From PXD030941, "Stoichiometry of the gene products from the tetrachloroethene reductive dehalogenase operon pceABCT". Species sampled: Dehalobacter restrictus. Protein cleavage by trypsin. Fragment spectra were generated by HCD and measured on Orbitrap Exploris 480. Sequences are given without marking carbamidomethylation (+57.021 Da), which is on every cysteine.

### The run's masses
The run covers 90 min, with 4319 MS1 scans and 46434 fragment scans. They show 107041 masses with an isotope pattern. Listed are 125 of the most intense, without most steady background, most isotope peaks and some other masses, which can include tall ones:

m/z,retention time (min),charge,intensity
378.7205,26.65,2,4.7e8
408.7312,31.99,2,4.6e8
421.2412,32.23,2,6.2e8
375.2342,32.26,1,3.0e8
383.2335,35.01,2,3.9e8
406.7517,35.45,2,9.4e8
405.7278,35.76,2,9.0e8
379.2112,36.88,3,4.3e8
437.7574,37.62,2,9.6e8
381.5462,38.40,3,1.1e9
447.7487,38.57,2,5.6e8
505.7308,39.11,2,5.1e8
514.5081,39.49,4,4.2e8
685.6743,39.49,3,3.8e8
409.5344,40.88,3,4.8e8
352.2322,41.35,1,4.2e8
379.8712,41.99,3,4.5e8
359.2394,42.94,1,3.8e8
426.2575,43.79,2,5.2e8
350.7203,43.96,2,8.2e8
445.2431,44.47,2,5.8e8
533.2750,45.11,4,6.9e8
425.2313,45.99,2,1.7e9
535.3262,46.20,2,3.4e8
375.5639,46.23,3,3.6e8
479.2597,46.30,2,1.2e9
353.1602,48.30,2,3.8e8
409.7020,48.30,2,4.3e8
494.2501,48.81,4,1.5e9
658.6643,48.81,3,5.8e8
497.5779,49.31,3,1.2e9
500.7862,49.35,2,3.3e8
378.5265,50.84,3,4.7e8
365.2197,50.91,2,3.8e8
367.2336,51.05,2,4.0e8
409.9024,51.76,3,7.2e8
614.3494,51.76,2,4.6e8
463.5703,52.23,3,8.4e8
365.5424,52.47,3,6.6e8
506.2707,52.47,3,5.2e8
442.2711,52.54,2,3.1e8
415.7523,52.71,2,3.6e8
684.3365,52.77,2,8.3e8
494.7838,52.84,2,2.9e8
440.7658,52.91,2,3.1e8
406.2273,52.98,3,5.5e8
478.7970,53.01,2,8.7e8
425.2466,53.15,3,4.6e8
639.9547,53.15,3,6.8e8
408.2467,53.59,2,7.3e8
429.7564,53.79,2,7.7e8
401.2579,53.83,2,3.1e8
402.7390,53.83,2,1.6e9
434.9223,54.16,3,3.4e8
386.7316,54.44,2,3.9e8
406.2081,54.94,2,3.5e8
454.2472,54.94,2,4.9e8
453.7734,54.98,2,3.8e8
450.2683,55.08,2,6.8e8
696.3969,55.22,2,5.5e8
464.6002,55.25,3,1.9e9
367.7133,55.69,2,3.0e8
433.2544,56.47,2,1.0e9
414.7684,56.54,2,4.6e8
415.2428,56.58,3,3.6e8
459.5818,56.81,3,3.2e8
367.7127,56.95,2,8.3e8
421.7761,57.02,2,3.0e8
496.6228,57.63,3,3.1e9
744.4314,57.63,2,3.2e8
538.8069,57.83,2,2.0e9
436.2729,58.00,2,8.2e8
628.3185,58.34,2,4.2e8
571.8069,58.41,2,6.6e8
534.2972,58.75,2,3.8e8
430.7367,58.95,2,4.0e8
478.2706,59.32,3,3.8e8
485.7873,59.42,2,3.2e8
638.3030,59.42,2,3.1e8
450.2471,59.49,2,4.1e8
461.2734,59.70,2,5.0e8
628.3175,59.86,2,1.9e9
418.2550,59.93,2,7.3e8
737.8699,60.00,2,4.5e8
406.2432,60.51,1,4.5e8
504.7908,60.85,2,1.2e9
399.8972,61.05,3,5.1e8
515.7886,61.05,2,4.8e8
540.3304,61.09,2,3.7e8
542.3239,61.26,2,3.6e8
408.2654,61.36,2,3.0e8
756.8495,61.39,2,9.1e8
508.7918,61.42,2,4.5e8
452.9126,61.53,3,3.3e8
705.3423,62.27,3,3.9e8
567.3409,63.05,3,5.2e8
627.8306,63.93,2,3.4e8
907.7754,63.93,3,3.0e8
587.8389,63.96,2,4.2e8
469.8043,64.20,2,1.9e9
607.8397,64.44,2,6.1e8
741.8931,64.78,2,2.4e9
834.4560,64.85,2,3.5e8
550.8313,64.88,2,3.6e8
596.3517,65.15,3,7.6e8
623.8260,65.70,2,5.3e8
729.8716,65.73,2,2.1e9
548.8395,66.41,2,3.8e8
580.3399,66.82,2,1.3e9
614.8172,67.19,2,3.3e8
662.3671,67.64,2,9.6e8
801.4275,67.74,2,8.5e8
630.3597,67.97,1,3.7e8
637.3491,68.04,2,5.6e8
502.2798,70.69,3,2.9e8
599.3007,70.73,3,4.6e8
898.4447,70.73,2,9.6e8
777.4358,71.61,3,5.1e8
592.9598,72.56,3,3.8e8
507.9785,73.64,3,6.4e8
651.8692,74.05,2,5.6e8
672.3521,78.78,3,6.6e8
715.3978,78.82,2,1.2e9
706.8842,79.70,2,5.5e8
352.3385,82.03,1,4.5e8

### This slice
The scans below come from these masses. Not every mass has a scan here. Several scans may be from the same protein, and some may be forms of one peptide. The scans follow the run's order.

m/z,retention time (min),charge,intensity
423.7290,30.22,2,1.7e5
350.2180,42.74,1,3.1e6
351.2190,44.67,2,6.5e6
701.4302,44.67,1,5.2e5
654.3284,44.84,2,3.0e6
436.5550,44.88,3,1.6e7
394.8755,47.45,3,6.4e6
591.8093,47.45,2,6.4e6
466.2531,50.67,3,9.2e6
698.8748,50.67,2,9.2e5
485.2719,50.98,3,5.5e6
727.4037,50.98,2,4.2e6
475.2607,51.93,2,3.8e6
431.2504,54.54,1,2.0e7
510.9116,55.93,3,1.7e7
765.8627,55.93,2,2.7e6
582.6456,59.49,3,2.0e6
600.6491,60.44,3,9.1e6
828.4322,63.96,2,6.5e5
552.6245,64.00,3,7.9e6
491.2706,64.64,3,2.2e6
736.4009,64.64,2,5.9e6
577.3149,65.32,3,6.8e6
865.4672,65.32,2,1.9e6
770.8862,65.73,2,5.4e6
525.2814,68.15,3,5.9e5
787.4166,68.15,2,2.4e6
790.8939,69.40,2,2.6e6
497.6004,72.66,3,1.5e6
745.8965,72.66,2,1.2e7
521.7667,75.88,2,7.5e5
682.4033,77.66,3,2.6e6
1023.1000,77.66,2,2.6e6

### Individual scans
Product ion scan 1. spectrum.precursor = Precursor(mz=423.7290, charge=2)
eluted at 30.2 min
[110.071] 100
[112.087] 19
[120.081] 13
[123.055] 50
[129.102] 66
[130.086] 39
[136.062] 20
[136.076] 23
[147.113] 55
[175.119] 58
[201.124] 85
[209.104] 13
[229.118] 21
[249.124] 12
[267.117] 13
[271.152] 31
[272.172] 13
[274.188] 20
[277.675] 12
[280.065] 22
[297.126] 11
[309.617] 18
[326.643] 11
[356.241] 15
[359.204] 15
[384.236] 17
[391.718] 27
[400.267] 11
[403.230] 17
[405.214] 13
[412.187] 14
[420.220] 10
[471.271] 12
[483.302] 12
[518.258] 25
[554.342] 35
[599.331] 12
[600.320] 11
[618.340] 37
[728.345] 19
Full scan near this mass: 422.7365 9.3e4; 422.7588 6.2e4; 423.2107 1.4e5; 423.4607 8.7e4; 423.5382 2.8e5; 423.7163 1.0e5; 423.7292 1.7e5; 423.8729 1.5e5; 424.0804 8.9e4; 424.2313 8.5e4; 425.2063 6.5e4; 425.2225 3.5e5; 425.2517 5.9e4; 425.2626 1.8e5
Explained peaks: 175.119 is y1 +R | 272.172 is y2 +P | 400.267 is y3 +K | 618.340 is y5 +AM(ox) | 229.118 is b2 +DL | 483.302 is y4-64 | 554.342 is y5-64 | 201.124 is a2 | 112.087 is imm(R-17)
Top candidate: DLAM(ox)KPR
Assignment confidence: uncertain, 55%

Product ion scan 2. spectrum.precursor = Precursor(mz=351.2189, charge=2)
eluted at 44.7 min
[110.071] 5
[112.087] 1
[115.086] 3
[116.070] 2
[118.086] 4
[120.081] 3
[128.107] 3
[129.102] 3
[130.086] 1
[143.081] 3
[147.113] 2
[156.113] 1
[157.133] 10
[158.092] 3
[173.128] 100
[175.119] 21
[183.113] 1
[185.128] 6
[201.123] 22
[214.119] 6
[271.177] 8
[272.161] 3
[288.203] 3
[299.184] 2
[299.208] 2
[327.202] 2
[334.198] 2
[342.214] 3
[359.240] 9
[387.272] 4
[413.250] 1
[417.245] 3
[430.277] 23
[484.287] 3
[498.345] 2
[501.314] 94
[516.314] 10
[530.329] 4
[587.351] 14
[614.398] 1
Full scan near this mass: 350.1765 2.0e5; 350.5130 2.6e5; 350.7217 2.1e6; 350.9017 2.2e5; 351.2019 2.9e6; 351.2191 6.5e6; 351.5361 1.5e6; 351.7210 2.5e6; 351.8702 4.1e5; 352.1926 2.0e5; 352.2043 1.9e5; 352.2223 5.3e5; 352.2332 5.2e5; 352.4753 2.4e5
Explained peaks: 175.119 is y1 +R | 288.203 is y2 +I | 359.240 is y3 +A | 430.277 is y4 +A | 501.314 is y5 +A | 614.398 is y6 +L | 201.123 is b2 +SL | 272.161 is b3 +A | 158.092 is y1-17 | 271.177 is y2-17 | 413.250 is y4-17 | 484.287 is y5-17 | 183.113 is b2-18 | 173.128 is a2 | 342.214 is prec-18(2+) | 115.086 is int. AA-28 | 143.081 is int. AA | 157.133 is int. LA-28 | 185.128 is int. LA | 214.119 is int. AAA | 327.202 is int. LAAA | 112.087 is imm(R-17)
Top candidate: SLAAAIR
Assignment confidence: secure, 99%

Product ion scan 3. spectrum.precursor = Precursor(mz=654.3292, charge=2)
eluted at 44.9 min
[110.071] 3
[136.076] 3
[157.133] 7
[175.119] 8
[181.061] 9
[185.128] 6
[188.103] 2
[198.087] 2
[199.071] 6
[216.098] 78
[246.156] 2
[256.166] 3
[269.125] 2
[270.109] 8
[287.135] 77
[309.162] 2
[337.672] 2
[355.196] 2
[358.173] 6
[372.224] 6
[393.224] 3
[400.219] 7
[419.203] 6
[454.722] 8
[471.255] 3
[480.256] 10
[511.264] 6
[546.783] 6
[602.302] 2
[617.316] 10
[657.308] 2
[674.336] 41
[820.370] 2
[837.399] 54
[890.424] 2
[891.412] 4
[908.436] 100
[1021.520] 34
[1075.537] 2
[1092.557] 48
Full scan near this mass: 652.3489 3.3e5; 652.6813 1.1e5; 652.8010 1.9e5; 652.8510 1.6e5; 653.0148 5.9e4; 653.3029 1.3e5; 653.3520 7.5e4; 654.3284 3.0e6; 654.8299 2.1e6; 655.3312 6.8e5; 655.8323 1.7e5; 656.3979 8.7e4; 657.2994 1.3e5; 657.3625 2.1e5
Explained peaks: 175.119 is y1 +R | 246.156 is y2 +A | 393.224 is y3 +F | 480.256 is y4 +S | 617.316 is y5 +H | 674.336 is y6 +G | 337.672 is y6(2+) | 837.399 is y7 +Y | 419.203 is y7(2+) | 908.436 is y8 +A | 454.722 is y8(2+) | 1021.520 is y9 +I | 511.264 is y9(2+) | 1092.557 is y10 +A | 546.783 is y10(2+) | 216.098 is b2 +SQ | 287.135 is b3 +A | 400.219 is b4 +I | 471.255 is b5 +A | 657.308 is y6-17 | 820.370 is y7-17 | 890.424 is y8-18 | 891.412 is y8-17 | 1075.537 is y10-17 | 602.302 is y11-17(2+) | 198.087 is b2-18 | 199.071 is b2-17 | 269.125 is b3-18 | 270.109 is b3-17 | 188.103 is a2 | 372.224 is a4 | 157.133 is int. AI-28 | 185.128 is int. AI | 256.166 is int. AIA | 110.071 is imm(H) | 136.076 is imm(Y)
Top candidate: SQAIAYGHSFAR
Assignment confidence: secure, 99%

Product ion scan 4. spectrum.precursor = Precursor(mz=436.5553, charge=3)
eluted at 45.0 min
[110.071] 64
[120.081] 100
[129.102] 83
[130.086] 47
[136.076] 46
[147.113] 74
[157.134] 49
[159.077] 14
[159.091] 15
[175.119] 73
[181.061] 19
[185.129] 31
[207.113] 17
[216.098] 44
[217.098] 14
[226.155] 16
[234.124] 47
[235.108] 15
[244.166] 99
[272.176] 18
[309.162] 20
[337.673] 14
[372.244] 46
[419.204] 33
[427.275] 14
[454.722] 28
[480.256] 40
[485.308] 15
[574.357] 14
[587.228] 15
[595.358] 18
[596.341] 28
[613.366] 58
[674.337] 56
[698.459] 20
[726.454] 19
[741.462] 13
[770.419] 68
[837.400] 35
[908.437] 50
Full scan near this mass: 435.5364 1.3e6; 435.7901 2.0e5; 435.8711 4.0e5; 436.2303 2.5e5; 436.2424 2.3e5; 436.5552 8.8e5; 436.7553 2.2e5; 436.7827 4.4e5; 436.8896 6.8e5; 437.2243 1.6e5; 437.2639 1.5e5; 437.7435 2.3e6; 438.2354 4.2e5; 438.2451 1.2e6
The same neutral mass as scan 3, at another charge and at about the same time. Recurring here: that scan's y1, y4, y6, y6(2+), y7, y7(2+), y8 and y8(2+).
Explained peaks: 175.119 is y1 +R | 480.256 is y4 +SFA | 309.162 is y5(2+) +H | 674.337 is y6 +G | 337.673 is y6(2+) | 837.400 is y7 +Y | 419.204 is y7(2+) | 908.437 is y8 +A | 454.722 is y8(2+) | 216.098 is b2 +SQ | 157.134 is int. AI-28 | 185.129 is int. AI | 207.113 is int. AY-28 | 235.108 is int. AY | 110.071 is imm(H) | 120.081 is imm(F) | 136.076 is imm(Y)
Top candidate: SQAIAYGHSFAR
Assignment confidence: secure, 99%

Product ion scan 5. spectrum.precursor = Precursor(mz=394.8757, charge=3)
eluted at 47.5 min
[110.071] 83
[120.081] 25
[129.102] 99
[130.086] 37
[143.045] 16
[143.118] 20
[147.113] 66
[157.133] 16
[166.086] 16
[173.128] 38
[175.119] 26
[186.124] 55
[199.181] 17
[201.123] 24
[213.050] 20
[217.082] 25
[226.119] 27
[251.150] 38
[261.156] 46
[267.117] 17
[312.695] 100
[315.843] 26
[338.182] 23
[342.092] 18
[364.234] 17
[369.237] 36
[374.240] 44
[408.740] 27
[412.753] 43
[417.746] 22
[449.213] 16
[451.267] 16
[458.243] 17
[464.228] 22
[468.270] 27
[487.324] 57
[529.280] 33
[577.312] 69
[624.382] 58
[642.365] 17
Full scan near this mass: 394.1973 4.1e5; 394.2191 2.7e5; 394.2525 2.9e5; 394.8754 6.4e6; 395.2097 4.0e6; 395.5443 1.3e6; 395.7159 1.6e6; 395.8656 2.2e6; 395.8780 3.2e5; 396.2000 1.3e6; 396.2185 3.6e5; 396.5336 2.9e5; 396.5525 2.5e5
Explained peaks: 147.113 is y1 +K | 261.156 is y2 +N | 374.240 is y3 +L | 487.324 is y4 +L | 624.382 is y5 +H | 312.695 is y5(2+) | 369.237 is y6(2+) +I | 412.753 is y7(2+) +S | 129.102 is y1-18 | 130.086 is y1-17 | 468.270 is y8-18(2+) | 213.050 is b2-17 | 342.092 is b3-17 | 173.128 is int. SI-28 | 201.123 is int. SI | 217.082 is int. ES | 251.150 is int. IH | 338.182 is int. SIH | 364.234 is int. IHL | 451.267 is int. SIHL | 110.071 is imm(H)
Top candidate: NDESIHLLNK
Assignment confidence: secure, 99%

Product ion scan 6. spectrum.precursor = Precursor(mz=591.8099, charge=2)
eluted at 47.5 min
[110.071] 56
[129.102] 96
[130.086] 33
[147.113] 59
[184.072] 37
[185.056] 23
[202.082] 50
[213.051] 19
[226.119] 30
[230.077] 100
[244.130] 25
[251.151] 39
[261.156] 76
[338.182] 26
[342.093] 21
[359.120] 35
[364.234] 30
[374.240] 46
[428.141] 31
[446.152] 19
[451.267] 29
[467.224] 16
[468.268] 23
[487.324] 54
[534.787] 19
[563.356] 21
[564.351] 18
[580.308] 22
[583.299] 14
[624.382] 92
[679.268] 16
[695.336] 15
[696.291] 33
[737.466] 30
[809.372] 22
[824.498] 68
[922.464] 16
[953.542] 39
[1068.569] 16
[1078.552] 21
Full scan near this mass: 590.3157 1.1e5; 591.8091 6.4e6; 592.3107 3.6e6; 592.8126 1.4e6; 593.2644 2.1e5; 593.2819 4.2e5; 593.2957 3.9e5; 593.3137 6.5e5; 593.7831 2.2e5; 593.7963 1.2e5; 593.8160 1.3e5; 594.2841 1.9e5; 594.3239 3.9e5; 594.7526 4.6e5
The same neutral mass as scan 5, in a different charge state and at about the same time. Recurring here: scan 5's y1, y2, y3, y4 and y5.
Explained peaks: 147.113 is y1 +K | 261.156 is y2 +N | 374.240 is y3 +L | 487.324 is y4 +L | 624.382 is y5 +H | 737.466 is y6 +I | 824.498 is y7 +S | 953.542 is y8 +E | 1068.569 is y9 +D | 534.787 is y9(2+) | 230.077 is b2 +ND | 359.120 is b3 +E | 446.152 is b4 +S | 696.291 is b6 +IH | 809.372 is b7 +L | 922.464 is b8 +L | 129.102 is y1-18 | 130.086 is y1-17 | 244.130 is y2-17 | 468.268 is y8-18(2+) | 213.051 is b2-17 | 342.093 is b3-17 | 428.141 is b4-18 | 679.268 is b6-17 | 202.082 is a2 | 583.299 is prec-17(2+) | 251.151 is int. IH | 338.182 is int. SIH | 364.234 is int. IHL | 451.267 is int. SIHL | 467.224 is int. ESIH | 110.071 is imm(H)
Top candidate: NDESIHLLNK
Assignment confidence: secure, 99%

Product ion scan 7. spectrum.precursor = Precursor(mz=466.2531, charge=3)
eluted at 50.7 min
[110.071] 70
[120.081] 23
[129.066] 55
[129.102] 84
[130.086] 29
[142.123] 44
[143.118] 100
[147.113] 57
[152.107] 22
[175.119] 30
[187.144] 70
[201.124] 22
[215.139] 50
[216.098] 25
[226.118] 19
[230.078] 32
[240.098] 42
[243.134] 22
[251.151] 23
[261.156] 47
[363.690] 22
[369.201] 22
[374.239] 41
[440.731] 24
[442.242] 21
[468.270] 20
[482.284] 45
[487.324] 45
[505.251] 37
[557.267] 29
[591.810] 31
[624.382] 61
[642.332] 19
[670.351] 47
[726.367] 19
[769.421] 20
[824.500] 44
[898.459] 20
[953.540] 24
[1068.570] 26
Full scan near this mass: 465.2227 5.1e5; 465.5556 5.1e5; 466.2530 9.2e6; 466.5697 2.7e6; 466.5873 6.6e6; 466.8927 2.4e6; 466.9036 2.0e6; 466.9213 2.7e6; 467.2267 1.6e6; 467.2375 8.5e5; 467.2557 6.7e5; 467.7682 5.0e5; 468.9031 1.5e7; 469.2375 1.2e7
Compared with scan 5, this peptide measures about 214.13 Da heavier. Recurring here: scan 5's y1, y2, y3, y4 and y5.
Explained peaks: 147.113 is y1 +K | 261.156 is y2 +N | 374.239 is y3 +L | 487.324 is y4 +L | 624.382 is y5 +H | 824.500 is y7 +SI | 953.540 is y8 +E | 1068.570 is y9 +D | 591.810 is y10(2+) +N | 642.332 is y11(2+) +T | 215.139 is b2 +LT | 129.102 is y1-18 | 130.086 is y1-17 | 468.270 is y8-18(2+) | 187.144 is a2 | 201.124 is int. SI | 216.098 is int. TN | 230.078 is int. ND | 251.151 is int. IH | 110.071 is imm(H)
Top candidate: LTNDESIHLLNK
Assignment confidence: secure, 99%

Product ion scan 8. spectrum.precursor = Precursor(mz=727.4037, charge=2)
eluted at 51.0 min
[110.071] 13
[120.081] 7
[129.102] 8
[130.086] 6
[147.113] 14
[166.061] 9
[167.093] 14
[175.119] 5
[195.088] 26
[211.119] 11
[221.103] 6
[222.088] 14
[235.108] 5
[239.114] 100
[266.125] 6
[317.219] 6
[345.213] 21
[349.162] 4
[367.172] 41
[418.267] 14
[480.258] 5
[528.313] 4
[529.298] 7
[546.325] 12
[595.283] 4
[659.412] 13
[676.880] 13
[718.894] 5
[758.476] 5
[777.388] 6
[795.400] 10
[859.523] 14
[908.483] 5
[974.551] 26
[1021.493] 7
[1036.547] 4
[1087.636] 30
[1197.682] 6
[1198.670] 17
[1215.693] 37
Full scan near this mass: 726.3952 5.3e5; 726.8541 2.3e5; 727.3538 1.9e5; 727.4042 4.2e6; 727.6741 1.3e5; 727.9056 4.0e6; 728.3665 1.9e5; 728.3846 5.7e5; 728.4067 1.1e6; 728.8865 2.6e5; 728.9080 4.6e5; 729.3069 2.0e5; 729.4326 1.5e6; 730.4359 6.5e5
Explained peaks: 147.113 is y1 +K | 317.219 is y3 +GI | 418.267 is y4 +T | 546.325 is y5 +Q | 659.412 is y6 +I | 758.476 is y7 +V | 859.523 is y8 +T | 974.551 is y9 +D | 1087.636 is y10 +I | 1215.693 is y11 +Q | 676.880 is y12(2+) +H | 239.114 is b2 +TH | 367.172 is b3 +Q | 480.258 is b4 +I | 595.283 is b5 +D | 795.400 is b7 +TV | 908.483 is b8 +I | 1036.547 is b9 +Q | 129.102 is y1-18 | 130.086 is y1-17 | 528.313 is y5-18 | 529.298 is y5-17 | 1197.682 is y11-18 | 1198.670 is y11-17 | 221.103 is b2-18 | 349.162 is b3-18 | 777.388 is b7-18 | 211.119 is a2 | 718.894 is prec-17(2+) | 266.125 is int. HQ | 110.071 is imm(H)
Top candidate: THQIDTVIQTGIK
Assignment confidence: secure, 99%

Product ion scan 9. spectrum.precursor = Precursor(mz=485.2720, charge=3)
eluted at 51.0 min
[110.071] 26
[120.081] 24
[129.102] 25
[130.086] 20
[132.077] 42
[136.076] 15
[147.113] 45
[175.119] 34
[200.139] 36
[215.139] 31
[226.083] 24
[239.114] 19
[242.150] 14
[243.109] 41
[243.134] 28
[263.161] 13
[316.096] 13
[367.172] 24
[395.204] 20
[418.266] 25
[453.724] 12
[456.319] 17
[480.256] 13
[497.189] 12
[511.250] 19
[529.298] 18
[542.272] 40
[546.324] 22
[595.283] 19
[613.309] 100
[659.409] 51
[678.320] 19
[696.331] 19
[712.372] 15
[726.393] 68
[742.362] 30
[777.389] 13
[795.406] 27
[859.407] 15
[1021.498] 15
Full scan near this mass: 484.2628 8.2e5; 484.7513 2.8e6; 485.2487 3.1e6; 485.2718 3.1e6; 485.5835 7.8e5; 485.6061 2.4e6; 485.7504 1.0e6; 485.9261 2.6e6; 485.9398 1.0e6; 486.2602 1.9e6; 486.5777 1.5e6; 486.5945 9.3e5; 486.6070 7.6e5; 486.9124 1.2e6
The same neutral mass as scan 8, in a different charge state and at about the same time. Shared peaks include that scan's b3, b4, b5, b7, y1, y4, y5 and y6.
Explained peaks: 147.113 is y1 +K | 418.266 is y4 +TGI | 546.324 is y5 +Q | 659.409 is y6 +I | 239.114 is b2 +TH | 367.172 is b3 +Q | 480.256 is b4 +I | 595.283 is b5 +D | 696.331 is b6 +T | 795.406 is b7 +V | 129.102 is y1-18 | 130.086 is y1-17 | 529.298 is y5-17 | 678.320 is b6-18 | 777.389 is b7-18 | 110.071 is imm(H)
Top candidate: THQIDTVIQTGIK
Assignment confidence: secure, 99%

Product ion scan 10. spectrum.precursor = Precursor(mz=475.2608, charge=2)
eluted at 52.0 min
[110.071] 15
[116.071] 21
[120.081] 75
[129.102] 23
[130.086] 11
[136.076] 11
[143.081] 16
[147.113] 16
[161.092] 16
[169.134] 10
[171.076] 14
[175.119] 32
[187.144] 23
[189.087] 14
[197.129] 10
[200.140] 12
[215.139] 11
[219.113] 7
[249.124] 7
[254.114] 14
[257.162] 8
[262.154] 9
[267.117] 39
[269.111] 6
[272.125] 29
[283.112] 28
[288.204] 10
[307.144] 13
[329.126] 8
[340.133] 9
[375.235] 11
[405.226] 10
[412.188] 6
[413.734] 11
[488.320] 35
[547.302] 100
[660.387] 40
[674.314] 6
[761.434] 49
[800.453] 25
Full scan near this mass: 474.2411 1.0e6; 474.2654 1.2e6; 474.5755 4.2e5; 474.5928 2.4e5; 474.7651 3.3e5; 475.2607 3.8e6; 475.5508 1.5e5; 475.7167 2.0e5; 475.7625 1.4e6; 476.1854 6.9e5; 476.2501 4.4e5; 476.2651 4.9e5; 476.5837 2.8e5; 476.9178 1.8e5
Explained peaks: 175.119 is y1 +R | 405.226 is y3 +MV | 547.302 is y5 +AA | 660.387 is y6 +L | 761.434 is y7 +T | 189.087 is b2 +ST | 257.162 is y2-17 | 171.076 is b2-18 | 272.125 is b3-18 | 161.092 is a2
Top candidate: STTLAAMVR
Assignment confidence: secure, 99%

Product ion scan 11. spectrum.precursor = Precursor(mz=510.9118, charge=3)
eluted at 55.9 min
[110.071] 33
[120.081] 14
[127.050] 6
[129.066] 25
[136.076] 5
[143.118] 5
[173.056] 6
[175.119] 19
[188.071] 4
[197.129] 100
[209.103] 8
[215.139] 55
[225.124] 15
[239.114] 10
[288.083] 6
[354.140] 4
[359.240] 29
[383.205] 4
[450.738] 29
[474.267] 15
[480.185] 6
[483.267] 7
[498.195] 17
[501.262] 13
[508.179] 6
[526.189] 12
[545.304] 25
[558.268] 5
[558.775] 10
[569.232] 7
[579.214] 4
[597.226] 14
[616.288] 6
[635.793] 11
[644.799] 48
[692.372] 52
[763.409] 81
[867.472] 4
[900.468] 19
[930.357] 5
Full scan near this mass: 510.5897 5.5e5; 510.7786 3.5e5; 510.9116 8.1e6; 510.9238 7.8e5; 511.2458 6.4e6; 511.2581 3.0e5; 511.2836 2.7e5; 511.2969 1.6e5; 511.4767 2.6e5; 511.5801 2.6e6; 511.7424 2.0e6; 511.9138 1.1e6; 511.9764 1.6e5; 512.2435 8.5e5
Explained peaks: 175.119 is y1 +R | 359.240 is y3 +AL | 474.267 is y4 +D | 545.304 is y5 +A | 692.372 is y6 +F | 763.409 is y7 +A | 900.468 is y8 +H | 450.738 is y8(2+) | 501.262 is y9(2+) +T | 558.775 is y10(2+) +D | 616.288 is y11(2+) +D | 644.799 is y12(2+) +G | 635.793 is y12-18(2+) | 225.124 is b2-18 | 215.139 is a2 | 173.056 is int. GD | 209.103 is int. HA | 239.114 is int. TH | 288.083 is int. GDD | 354.140 is int. DTH | 110.071 is imm(H) | 120.081 is imm(F)
Top candidate: EIGDDTHAFADALR
Assignment confidence: secure, 99%

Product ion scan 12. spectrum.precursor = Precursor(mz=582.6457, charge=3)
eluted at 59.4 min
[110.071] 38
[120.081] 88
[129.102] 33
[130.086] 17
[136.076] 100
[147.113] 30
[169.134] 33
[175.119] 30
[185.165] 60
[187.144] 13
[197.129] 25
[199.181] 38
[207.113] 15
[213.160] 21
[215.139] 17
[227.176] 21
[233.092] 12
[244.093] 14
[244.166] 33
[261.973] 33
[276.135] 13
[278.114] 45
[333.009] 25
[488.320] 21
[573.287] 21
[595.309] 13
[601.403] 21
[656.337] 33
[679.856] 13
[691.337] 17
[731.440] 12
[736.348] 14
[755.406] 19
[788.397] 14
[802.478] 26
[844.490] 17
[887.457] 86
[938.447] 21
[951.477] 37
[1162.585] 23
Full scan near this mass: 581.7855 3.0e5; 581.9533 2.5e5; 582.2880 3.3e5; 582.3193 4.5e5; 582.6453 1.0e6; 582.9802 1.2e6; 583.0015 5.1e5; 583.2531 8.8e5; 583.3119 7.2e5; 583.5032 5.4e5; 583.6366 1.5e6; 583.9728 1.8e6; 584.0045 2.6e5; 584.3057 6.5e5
Explained peaks: 175.119 is y1 +R | 488.320 is y4 +SLL | 601.403 is y5 +L | 844.490 is y7 +DQ | 656.337 is b5 | 755.406 is b6 +V
Top candidate: RLEEQVM(ox)DQLSLLR
Assignment confidence: probable, 90%

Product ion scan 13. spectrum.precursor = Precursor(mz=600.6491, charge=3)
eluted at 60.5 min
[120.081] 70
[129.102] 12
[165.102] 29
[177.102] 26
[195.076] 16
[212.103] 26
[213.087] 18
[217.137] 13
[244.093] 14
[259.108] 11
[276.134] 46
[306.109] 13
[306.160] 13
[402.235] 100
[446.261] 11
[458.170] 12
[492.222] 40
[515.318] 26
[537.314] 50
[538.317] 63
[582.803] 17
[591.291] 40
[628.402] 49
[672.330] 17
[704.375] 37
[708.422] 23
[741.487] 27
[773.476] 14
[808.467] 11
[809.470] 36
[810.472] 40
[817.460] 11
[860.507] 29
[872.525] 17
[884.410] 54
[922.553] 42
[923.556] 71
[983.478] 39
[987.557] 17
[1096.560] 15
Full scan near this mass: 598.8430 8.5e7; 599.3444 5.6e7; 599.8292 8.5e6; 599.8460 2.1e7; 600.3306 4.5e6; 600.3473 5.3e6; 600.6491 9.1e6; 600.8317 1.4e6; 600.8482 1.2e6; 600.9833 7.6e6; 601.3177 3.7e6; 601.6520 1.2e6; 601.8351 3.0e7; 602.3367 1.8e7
Explained peaks: 306.160 is y2 +MR | 492.222 is y4 +GE | 591.291 is y5 +V | 704.375 is y6 +L | 817.460 is y7 +I | 672.330 is b6 | 884.410 is b8 +PD | 983.478 is b9 +V | 1096.560 is b10 +I
Top candidate: SALREDPDVILVGEMR
Assignment confidence: probable, 90%
Likely interfering peptide: NPDMIILPGTK, 2+, precursor 599.83. Ions: 212.103 is b2 | 402.235 is y4 | 458.170 is b4 | 515.318 is y5 | 628.402 is y6 | 741.487 is y7 | 872.525 is y8 | 987.557 is y9

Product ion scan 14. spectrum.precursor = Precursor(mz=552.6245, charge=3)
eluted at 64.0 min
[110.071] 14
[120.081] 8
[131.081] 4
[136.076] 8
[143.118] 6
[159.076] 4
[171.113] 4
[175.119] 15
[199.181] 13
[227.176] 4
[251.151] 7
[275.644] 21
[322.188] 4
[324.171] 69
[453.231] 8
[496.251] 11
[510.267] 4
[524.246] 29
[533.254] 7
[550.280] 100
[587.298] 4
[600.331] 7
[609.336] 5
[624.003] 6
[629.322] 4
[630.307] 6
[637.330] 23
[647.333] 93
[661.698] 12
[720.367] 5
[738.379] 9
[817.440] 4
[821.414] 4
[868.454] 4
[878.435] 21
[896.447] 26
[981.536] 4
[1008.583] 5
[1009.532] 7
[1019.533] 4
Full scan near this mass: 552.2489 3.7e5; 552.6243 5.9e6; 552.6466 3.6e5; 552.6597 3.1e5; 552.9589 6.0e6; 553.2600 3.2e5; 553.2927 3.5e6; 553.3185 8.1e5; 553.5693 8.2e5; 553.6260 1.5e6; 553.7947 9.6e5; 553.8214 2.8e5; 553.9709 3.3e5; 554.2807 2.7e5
Explained peaks: 175.119 is y1 +R | 322.188 is y2 +F | 453.231 is y3 +M | 550.280 is y4 +P | 275.644 is y4(2+) | 647.333 is y5 +P | 324.171 is y5(2+) | 817.440 is y7 +GL | 1019.533 is y9 +TT | 510.267 is y9(2+) | 159.076 is b2 +AS | 524.246 is b5 +DLH | 637.330 is b6 +I | 738.379 is b7 +T | 896.447 is b9 +TG | 1009.532 is b10 +L | 533.254 is y4-17 | 630.307 is y5-17 | 720.367 is b7-18 | 821.414 is b8-18 | 878.435 is b9-18 | 131.081 is a2 | 496.251 is a5 | 609.336 is a6 | 868.454 is a9 | 981.536 is a10 | 143.118 is int. GL-28 | 171.113 is int. GL | 251.151 is int. LH | 110.071 is imm(H) | 120.081 is imm(F)
Top candidate: ASDLHITTGLPPMFR
Assignment confidence: secure, 99%

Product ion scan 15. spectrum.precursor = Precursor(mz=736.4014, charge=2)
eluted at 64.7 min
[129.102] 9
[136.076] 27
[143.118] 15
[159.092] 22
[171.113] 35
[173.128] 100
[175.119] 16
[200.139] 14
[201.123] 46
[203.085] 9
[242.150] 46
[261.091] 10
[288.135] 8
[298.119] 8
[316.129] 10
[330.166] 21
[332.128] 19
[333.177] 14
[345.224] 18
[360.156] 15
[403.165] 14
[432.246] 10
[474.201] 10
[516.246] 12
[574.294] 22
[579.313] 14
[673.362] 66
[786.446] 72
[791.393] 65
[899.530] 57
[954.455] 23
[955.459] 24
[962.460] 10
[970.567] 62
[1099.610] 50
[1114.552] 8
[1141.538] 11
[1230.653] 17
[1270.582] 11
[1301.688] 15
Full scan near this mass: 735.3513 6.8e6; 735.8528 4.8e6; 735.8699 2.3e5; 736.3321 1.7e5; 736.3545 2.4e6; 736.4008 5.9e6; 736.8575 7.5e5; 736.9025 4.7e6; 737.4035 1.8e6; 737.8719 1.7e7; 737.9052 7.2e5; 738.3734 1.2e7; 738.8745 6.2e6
Explained peaks: 175.119 is y1 +R | 345.224 is y3 +AV | 574.294 is y5 +ND | 673.362 is y6 +V | 786.446 is y7 +I | 899.530 is y8 +L | 970.567 is y9 +A | 1099.610 is y10 +E | 1230.653 is y11 +M | 1301.688 is y12 +A | 171.113 is b2 +VA | 242.150 is b3 +A | 143.118 is a2 | 203.085 is int. AM | 261.091 is int. ME | 332.128 is int. AME | 403.165 is int. AAME
Top candidate: VAAMEALIVNDAVR
Assignment confidence: secure, 99%
Likely interfering peptide: TVEWYPDFVGEK, 2+, precursor 735.35. Ions: 201.123 is b2 | 330.166 is b3 | 333.177 is y3 | 432.246 is y4 | 516.246 is b4 | 579.313 is y5 | 791.393 is y7 | 954.455 is y8

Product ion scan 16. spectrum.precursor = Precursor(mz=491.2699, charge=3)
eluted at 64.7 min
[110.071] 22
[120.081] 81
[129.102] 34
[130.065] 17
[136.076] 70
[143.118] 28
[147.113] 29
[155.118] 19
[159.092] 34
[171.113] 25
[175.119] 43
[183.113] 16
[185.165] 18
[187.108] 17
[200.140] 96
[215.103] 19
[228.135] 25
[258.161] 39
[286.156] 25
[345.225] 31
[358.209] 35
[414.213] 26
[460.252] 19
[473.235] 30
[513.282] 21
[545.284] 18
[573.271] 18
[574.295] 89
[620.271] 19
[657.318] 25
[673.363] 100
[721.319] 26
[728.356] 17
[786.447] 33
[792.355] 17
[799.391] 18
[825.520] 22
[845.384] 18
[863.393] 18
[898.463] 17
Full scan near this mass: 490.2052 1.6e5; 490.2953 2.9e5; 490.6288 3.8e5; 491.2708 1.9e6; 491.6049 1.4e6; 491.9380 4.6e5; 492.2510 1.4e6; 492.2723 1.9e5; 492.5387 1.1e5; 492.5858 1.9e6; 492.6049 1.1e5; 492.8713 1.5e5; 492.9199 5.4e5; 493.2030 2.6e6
The same neutral mass as scan 15, in a different charge state and at about the same time. Shared peaks include that scan's b2, y1, y3, y5, y6 and y7.
Explained peaks: 175.119 is y1 +R | 345.225 is y3 +AV | 460.252 is y4 +D | 574.295 is y5 +N | 673.363 is y6 +V | 786.447 is y7 +I | 171.113 is b2 +VA | 573.271 is b6 | 143.118 is a2
Top candidate: VAAMEALIVNDAVR
Assignment confidence: secure, 99%

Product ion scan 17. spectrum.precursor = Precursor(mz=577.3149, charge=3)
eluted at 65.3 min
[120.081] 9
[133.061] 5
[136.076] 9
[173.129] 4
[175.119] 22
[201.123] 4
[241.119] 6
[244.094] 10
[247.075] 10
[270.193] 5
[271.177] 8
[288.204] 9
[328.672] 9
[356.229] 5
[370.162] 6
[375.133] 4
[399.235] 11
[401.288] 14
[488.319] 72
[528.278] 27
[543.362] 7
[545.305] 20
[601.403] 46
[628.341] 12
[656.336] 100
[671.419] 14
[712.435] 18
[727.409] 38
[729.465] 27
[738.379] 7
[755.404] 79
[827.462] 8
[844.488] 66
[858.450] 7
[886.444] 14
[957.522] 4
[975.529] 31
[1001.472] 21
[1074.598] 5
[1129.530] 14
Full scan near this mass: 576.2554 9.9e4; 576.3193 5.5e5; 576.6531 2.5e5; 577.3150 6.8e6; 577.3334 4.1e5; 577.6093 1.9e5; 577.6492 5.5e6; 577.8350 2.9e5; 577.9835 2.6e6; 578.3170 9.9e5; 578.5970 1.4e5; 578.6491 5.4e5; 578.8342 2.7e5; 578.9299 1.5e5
Relative to scan 12, this peptide measures about 15.99 Da lighter. The peaks in common include scan 12's b5, b6, y1, y4, y5 and y7.
Explained peaks: 175.119 is y1 +R | 288.204 is y2 +L | 401.288 is y3 +L | 488.319 is y4 +S | 601.403 is y5 +L | 729.465 is y6 +Q | 844.488 is y7 +D | 975.529 is y8 +M | 1074.598 is y9 +V | 270.193 is b2 +RL | 399.235 is b3 +E | 528.278 is b4 +E | 656.336 is b5 +Q | 328.672 is b5(2+) | 755.404 is b6 +V | 886.444 is b7 +M | 1001.472 is b8 +D | 1129.530 is b9 +Q | 271.177 is y2-17 | 712.435 is y6-17 | 356.229 is y6-18(2+) | 827.462 is y7-17 | 957.522 is y8-18 | 738.379 is b6-17 | 628.341 is a5 | 727.409 is a6 | 858.450 is a7 | 173.129 is int. LS-28 | 201.123 is int. LS | 244.094 is int. DQ | 247.075 is int. MD | 375.133 is int. MDQ
Top candidate: RLEEQVMDQLSLLR
Assignment confidence: secure, 99%

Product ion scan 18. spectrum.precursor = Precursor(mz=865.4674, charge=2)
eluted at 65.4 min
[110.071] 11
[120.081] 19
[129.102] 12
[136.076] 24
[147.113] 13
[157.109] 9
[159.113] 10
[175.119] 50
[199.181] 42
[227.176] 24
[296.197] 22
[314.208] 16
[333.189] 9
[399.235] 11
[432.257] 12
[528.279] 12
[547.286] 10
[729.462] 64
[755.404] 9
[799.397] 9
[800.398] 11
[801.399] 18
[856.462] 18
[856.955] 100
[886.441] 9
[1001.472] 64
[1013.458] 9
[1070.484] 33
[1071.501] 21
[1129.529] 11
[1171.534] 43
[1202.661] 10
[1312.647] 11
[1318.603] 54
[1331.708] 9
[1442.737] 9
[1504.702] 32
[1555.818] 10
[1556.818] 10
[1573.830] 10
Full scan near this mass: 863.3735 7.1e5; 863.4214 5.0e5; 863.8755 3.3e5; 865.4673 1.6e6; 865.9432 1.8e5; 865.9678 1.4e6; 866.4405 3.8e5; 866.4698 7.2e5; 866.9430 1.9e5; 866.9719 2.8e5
The same neutral mass as scan 17, in a different charge state and at about the same time. Shared peaks include that scan's b3, b4, b6, b7, b8, b9, y1 and y6.
Explained peaks: 175.119 is y1 +R | 729.462 is y6 | 1202.661 is y10 | 1331.708 is y11 +E | 1573.830 is y13 +LE | 399.235 is b3 +RLE | 528.279 is b4 +E | 755.404 is b6 +QV | 886.441 is b7 +M | 1001.472 is b8 +D | 1129.529 is b9 +Q | 1442.737 is b12 +LSL | 1555.818 is b13 +L | 157.109 is y1-18 | 1556.818 is y13-17 | 856.462 is prec-18(2+) | 856.955 is prec-17(2+) | 199.181 is int. LL-28 | 227.176 is int. LL | 296.197 is int. LSL-18 | 314.208 is int. LSL
Top candidate: RLEEQVMDQLSLLR
Assignment confidence: secure, 99%

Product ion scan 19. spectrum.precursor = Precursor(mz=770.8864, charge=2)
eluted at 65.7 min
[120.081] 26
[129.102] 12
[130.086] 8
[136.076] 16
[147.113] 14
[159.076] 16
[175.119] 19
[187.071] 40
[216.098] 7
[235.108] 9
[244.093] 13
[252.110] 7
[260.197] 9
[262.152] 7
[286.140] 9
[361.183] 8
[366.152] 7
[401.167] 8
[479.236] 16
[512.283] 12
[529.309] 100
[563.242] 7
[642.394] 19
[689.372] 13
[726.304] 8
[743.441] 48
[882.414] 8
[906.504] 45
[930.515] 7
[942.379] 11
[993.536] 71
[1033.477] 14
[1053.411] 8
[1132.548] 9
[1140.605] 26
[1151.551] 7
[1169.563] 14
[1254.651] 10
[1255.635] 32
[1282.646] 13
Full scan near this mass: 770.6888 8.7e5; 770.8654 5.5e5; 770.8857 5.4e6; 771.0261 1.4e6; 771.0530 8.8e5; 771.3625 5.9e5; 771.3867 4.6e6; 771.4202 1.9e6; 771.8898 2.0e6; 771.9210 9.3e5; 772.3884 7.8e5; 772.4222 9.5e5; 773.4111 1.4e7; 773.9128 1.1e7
Explained peaks: 175.119 is y1 +R | 262.152 is y2 +S | 529.309 is y5 +PGI | 642.394 is y6 +I | 743.441 is y7 +T | 906.504 is y8 +Y | 993.536 is y9 +S | 1140.605 is y10 +F | 1255.635 is y11 +D | 187.071 is b2 +GE | 286.140 is b3 +V | 401.167 is b4 +D | 512.283 is y5-17 | 159.076 is a2 | 235.108 is int. FS | 120.081 is imm(F) | 136.076 is imm(Y)
Top candidate: GEVDFSYTIPGISR
Assignment confidence: secure, 99%

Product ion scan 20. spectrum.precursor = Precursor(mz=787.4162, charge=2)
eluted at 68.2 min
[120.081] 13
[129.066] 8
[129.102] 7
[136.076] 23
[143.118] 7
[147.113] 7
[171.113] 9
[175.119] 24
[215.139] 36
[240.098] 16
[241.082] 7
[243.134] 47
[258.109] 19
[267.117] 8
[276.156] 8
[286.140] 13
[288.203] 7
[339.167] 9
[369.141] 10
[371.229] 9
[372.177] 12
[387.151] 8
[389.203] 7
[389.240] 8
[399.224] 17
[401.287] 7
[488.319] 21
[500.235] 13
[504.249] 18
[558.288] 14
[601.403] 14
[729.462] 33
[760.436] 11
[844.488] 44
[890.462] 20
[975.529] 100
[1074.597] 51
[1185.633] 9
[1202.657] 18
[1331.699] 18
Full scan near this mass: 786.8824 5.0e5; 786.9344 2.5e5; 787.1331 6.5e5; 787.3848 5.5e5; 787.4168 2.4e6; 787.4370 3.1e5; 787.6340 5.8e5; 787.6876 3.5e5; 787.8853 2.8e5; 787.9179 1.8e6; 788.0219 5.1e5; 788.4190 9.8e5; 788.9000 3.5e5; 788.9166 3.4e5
Against scan 18, the neutral mass is about 156.10 Da lighter. The peaks in common include that scan's y1, y6, y10 and y11. Moved by the same mass: that scan's b3 to 243.134 (b2 here), b4 to 372.177 (b3 here).
Explained peaks: 175.119 is y1 +R | 288.203 is y2 +L | 401.287 is y3 +L | 488.319 is y4 +S | 601.403 is y5 +L | 729.462 is y6 +Q | 844.488 is y7 +D | 975.529 is y8 +M | 1074.597 is y9 +V | 1202.657 is y10 +Q | 1331.699 is y11 +E | 243.134 is b2 +LE | 372.177 is b3 +E | 500.235 is b4 +Q | 1185.633 is y10-17 | 215.139 is a2 | 240.098 is int. EQ-18 | 258.109 is int. EQ | 369.141 is int. EEQ-18 | 387.151 is int. EEQ
Top candidate: LEEQVMDQLSLLR
Assignment confidence: secure, 99%

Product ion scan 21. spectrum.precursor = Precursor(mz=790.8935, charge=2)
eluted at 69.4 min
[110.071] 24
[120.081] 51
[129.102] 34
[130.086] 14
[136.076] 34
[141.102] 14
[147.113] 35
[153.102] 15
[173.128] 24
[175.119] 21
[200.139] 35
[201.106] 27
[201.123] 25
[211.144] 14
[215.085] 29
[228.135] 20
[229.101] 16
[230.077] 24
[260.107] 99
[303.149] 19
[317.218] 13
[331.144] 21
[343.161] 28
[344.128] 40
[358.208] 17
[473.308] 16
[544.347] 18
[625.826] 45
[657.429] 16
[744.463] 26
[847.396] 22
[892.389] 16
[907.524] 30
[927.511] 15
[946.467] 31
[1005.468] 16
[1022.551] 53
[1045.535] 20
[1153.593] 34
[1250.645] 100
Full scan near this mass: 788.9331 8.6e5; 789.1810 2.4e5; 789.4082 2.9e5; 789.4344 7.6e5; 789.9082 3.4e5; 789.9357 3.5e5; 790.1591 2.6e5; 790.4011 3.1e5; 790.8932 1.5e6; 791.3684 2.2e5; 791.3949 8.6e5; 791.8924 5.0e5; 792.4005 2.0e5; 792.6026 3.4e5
Explained peaks: 147.113 is y1 +K | 473.308 is y4 +NLV | 544.347 is y5 +A | 657.429 is y6 +L | 744.463 is y7 +S | 907.524 is y8 +Y | 1022.551 is y9 +D | 1153.593 is y10 +M | 1250.645 is y11 +P | 625.826 is y11(2+) | 260.107 is b3 +AGM | 331.144 is b4 +A | 129.102 is y1-18 | 130.086 is y1-17 | 303.149 is a4 | 173.128 is int. SL-28 | 200.139 is int. NL-28 | 201.106 is int. PM-28 | 201.123 is int. SL | 228.135 is int. NL | 229.101 is int. PM | 344.128 is int. PMD | 136.076 is imm(Y)
Top candidate: AGMAPMDYSLANLVK
Assignment confidence: secure, 99%

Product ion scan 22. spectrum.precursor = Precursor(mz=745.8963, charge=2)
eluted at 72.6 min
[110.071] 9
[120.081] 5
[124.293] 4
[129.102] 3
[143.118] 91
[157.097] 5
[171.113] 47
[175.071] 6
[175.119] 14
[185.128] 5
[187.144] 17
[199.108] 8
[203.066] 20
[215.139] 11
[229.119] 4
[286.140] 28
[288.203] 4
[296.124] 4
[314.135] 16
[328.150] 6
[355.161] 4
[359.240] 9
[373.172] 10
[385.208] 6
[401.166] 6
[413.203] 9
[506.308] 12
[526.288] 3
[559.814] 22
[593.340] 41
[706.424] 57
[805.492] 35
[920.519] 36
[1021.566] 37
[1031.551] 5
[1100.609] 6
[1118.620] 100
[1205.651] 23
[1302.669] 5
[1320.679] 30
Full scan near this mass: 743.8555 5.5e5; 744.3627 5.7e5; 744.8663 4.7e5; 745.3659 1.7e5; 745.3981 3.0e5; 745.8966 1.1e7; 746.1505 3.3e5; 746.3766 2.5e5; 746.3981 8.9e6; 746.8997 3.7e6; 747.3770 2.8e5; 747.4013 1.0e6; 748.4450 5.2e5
Explained peaks: 175.119 is y1 +R | 288.203 is y2 +L | 359.240 is y3 +A | 506.308 is y4 +F | 593.340 is y5 +S | 706.424 is y6 +L | 805.492 is y7 +V | 920.519 is y8 +D | 1021.566 is y9 +T | 1118.620 is y10 +P | 559.814 is y10(2+) | 1205.651 is y11 +S | 1320.679 is y12 +D | 171.113 is b2 +GI | 286.140 is b3 +D | 373.172 is b4 +S | 1100.609 is y10-18 | 1302.669 is y12-18 | 355.161 is b4-18 | 143.118 is a2 | 175.071 is int. DS-28 | 185.128 is int. AL | 199.108 is int. PT | 203.066 is int. DS | 229.119 is int. ID | 296.124 is int. PTD-18 | 314.135 is int. PTD | 401.166 is int. DSPT | 413.203 is int. IDSP | 526.288 is int. PTDVL | 120.081 is imm(F)
Top candidate: GIDSPTDVLSFALR
Assignment confidence: secure, 99%

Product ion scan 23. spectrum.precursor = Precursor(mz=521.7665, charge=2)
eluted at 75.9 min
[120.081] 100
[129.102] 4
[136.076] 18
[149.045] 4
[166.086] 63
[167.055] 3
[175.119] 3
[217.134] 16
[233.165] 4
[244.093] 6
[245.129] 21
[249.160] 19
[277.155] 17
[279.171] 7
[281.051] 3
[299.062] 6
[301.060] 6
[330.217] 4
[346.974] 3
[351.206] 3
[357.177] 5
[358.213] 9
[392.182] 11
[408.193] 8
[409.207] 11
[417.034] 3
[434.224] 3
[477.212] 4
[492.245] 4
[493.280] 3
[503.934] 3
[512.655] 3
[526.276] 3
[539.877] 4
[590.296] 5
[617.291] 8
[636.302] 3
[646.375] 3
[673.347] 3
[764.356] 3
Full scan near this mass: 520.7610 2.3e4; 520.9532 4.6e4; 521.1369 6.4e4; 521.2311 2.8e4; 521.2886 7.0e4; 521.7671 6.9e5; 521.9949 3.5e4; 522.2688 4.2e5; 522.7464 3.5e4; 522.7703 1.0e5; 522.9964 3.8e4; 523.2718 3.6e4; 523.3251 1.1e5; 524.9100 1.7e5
Explained peaks: 166.086 is y1 +F | 279.171 is y2 +I | 277.155 is b2 +YL | 392.182 is b3 +D | 617.291 is b5 +QP | 764.356 is b6 +F | 249.160 is a2 | 217.134 is int. PF-28 | 244.093 is int. DQ | 245.129 is int. PF | 357.177 is int. LDQ | 358.213 is int. PFI | 120.081 is imm(F) | 136.076 is imm(Y)
Top candidate: YLDQPFIF
Assignment confidence: favoured, 65%

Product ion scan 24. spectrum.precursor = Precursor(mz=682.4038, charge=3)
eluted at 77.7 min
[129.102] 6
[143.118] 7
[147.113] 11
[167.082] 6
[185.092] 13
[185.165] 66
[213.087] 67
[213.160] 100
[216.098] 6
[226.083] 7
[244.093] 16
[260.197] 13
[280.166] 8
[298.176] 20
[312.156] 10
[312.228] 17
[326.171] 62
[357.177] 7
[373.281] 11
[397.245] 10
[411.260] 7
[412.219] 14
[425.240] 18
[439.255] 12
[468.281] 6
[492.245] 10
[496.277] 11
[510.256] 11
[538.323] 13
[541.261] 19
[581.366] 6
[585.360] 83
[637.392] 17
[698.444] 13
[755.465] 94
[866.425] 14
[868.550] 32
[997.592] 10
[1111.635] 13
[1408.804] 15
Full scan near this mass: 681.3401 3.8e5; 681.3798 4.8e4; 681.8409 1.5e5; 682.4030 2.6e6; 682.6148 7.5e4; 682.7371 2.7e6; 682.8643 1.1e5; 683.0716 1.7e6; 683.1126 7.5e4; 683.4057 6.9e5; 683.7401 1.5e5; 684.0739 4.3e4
Explained peaks: 147.113 is y1 +K | 260.197 is y2 +L | 373.281 is y3 +I | 585.360 is y5 +PD | 698.444 is y6 +L | 755.465 is y7 +G | 868.550 is y8 +L | 997.592 is y9 +E | 1111.635 is y10 +N | 1408.804 is y13 +PSI | 213.160 is b2 +VI | 312.228 is b3 +V | 637.392 is b6 +PDI | 129.102 is y1-18 | 185.165 is a2 | 167.082 is int. PS-18 | 185.092 is int. PS | 213.087 is int. PD | 216.098 is int. NE-28 | 226.083 is int. NE-18 | 244.093 is int. NE | 280.166 is int. IPS-18 | 298.176 is int. IPS | 312.156 is int. VPD | 326.171 is int. PDI | 357.177 is int. INE | 411.260 is int. IPSI | 412.219 is int. PSIN | 425.240 is int. IVPD | 439.255 is int. LPDI | 510.256 is int. PDIPS | 541.261 is int. PSINE
Top candidate: VIVPDIPSINELGLPDILK
Assignment confidence: secure, 99%

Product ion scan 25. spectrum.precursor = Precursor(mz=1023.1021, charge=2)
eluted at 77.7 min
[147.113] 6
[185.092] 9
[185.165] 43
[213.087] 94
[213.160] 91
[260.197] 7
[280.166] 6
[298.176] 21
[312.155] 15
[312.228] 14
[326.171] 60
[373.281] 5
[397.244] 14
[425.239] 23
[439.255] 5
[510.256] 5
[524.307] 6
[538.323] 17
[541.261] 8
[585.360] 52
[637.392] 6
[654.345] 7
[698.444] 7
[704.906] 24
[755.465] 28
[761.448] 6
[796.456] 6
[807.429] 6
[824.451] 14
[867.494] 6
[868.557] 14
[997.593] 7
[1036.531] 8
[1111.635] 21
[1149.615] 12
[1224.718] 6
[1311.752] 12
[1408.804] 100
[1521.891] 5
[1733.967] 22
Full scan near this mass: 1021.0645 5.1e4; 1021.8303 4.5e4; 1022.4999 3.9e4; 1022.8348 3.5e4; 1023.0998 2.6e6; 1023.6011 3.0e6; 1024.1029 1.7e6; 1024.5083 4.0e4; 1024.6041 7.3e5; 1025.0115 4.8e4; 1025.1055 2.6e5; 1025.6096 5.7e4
Same neutral mass as scan 24, at another charge and at about the same time. Shared peaks include scan 24's y3, y5, y6, y7, y8, y9, y10 and y13.
Explained peaks: 147.113 is y1 +K | 260.197 is y2 +L | 373.281 is y3 +I | 585.360 is y5 +PD | 698.444 is y6 +L | 755.465 is y7 +G | 868.557 is y8 +L | 997.593 is y9 +E | 1111.635 is y10 +N | 1224.718 is y11 +I | 1311.752 is y12 +S | 1408.804 is y13 +P | 704.906 is y13(2+) | 1521.891 is y14 +I | 761.448 is y14(2+) | 1733.967 is y16 +PD | 867.494 is y16(2+) | 213.160 is b2 +VI | 312.228 is b3 +V | 524.307 is b5 +PD | 637.392 is b6 +I | 185.165 is a2 | 185.092 is int. PS | 213.087 is int. PD | 280.166 is int. IPS-18 | 298.176 is int. IPS | 312.155 is int. VPD | 326.171 is int. PDI | 425.239 is int. IVPD | 439.255 is int. LPDI | 510.256 is int. PDIPS | 541.261 is int. PSINE | 654.345 is int. PSINEL
Top candidate: VIVPDIPSINELGLPDILK
Assignment confidence: secure, 99%

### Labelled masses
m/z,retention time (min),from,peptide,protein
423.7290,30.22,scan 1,DLAM(ox)KPR (uncertain),"PilT/PilU family type 4a pilus ATPase (A0A857DG41), if the peptide is right"
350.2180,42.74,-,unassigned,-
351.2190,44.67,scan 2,SLAAAIR,PilT/PilU family type 4a pilus ATPase (A0A857DG41)
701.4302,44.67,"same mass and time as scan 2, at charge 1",SLAAAIR,PilT/PilU family type 4a pilus ATPase (A0A857DG41)
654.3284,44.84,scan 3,SQAIAYGHSFAR,ybeY
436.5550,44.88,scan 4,SQAIAYGHSFAR,ybeY
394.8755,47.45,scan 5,NDESIHLLNK,ybeY
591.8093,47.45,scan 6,NDESIHLLNK,ybeY
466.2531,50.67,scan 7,LTNDESIHLLNK,ybeY
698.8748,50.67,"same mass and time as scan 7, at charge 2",LTNDESIHLLNK,ybeY
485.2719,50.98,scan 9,THQIDTVIQTGIK,PilT/PilU family type 4a pilus ATPase (A0A857DG41)
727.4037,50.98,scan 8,THQIDTVIQTGIK,PilT/PilU family type 4a pilus ATPase (A0A857DG41)
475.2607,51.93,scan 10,STTLAAMVR,PilT/PilU family type 4a pilus ATPase (A0A857DG41)
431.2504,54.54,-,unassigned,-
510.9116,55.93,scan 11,EIGDDTHAFADALR,PilT/PilU family type 4a pilus ATPase (A0A857DG41)
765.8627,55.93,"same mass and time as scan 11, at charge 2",EIGDDTHAFADALR,PilT/PilU family type 4a pilus ATPase (A0A857DG41)
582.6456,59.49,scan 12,RLEEQVM(ox)DQLSLLR,ybeY
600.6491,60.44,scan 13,SALREDPDVILVGEMR,PilT/PilU family type 4a pilus ATPase (A0A857DG41)
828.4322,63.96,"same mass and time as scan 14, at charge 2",ASDLHITTGLPPMFR,PilT/PilU family type 4a pilus ATPase (A0A857DG41)
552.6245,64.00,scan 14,ASDLHITTGLPPMFR,PilT/PilU family type 4a pilus ATPase (A0A857DG41)
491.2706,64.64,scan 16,VAAMEALIVNDAVR,PilT/PilU family type 4a pilus ATPase (A0A857DG41)
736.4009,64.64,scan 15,VAAMEALIVNDAVR,PilT/PilU family type 4a pilus ATPase (A0A857DG41)
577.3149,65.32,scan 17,RLEEQVMDQLSLLR,ybeY
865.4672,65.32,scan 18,RLEEQVMDQLSLLR,ybeY
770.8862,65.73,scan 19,GEVDFSYTIPGISR,PilT/PilU family type 4a pilus ATPase (A0A857DG41)
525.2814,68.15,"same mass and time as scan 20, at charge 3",LEEQVMDQLSLLR,ybeY
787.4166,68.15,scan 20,LEEQVMDQLSLLR,ybeY
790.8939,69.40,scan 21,AGMAPMDYSLANLVK,PilT/PilU family type 4a pilus ATPase (A0A857DG41)
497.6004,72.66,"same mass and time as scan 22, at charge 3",GIDSPTDVLSFALR,ybeY
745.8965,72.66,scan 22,GIDSPTDVLSFALR,ybeY
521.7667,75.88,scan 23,YLDQPFIF (uncertain),"PilT/PilU family type 4a pilus ATPase (A0A857DG41), if the peptide is right"
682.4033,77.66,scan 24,VIVPDIPSINELGLPDILK,PilT/PilU family type 4a pilus ATPase (A0A857DG41)
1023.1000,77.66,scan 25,VIVPDIPSINELGLPDILK,PilT/PilU family type 4a pilus ATPase (A0A857DG41)

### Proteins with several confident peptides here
- Scans 2, 8, 9, 10, 11, 13, 14, 15, 16, 19, 21, 24 and 25: 10 peptides of PilT/PilU family type 4a pilus ATPase (GQ588_06160, A0A857DG41). These scans cover residues 17-31, 70-83, 94-119, 140-148, 180-209, 281-294 and 302-329 of its 358 residues. Scans 1 and 23 may belong here too.
- Scans 3, 4, 5, 6, 7, 12, 17, 18, 20 and 22: 6 peptides of Endoribonuclease YbeY (ybeY, A0A857DGB1). These scans cover residues 47-58, 62-75, 150-161 and 190-203 of its 203 residues.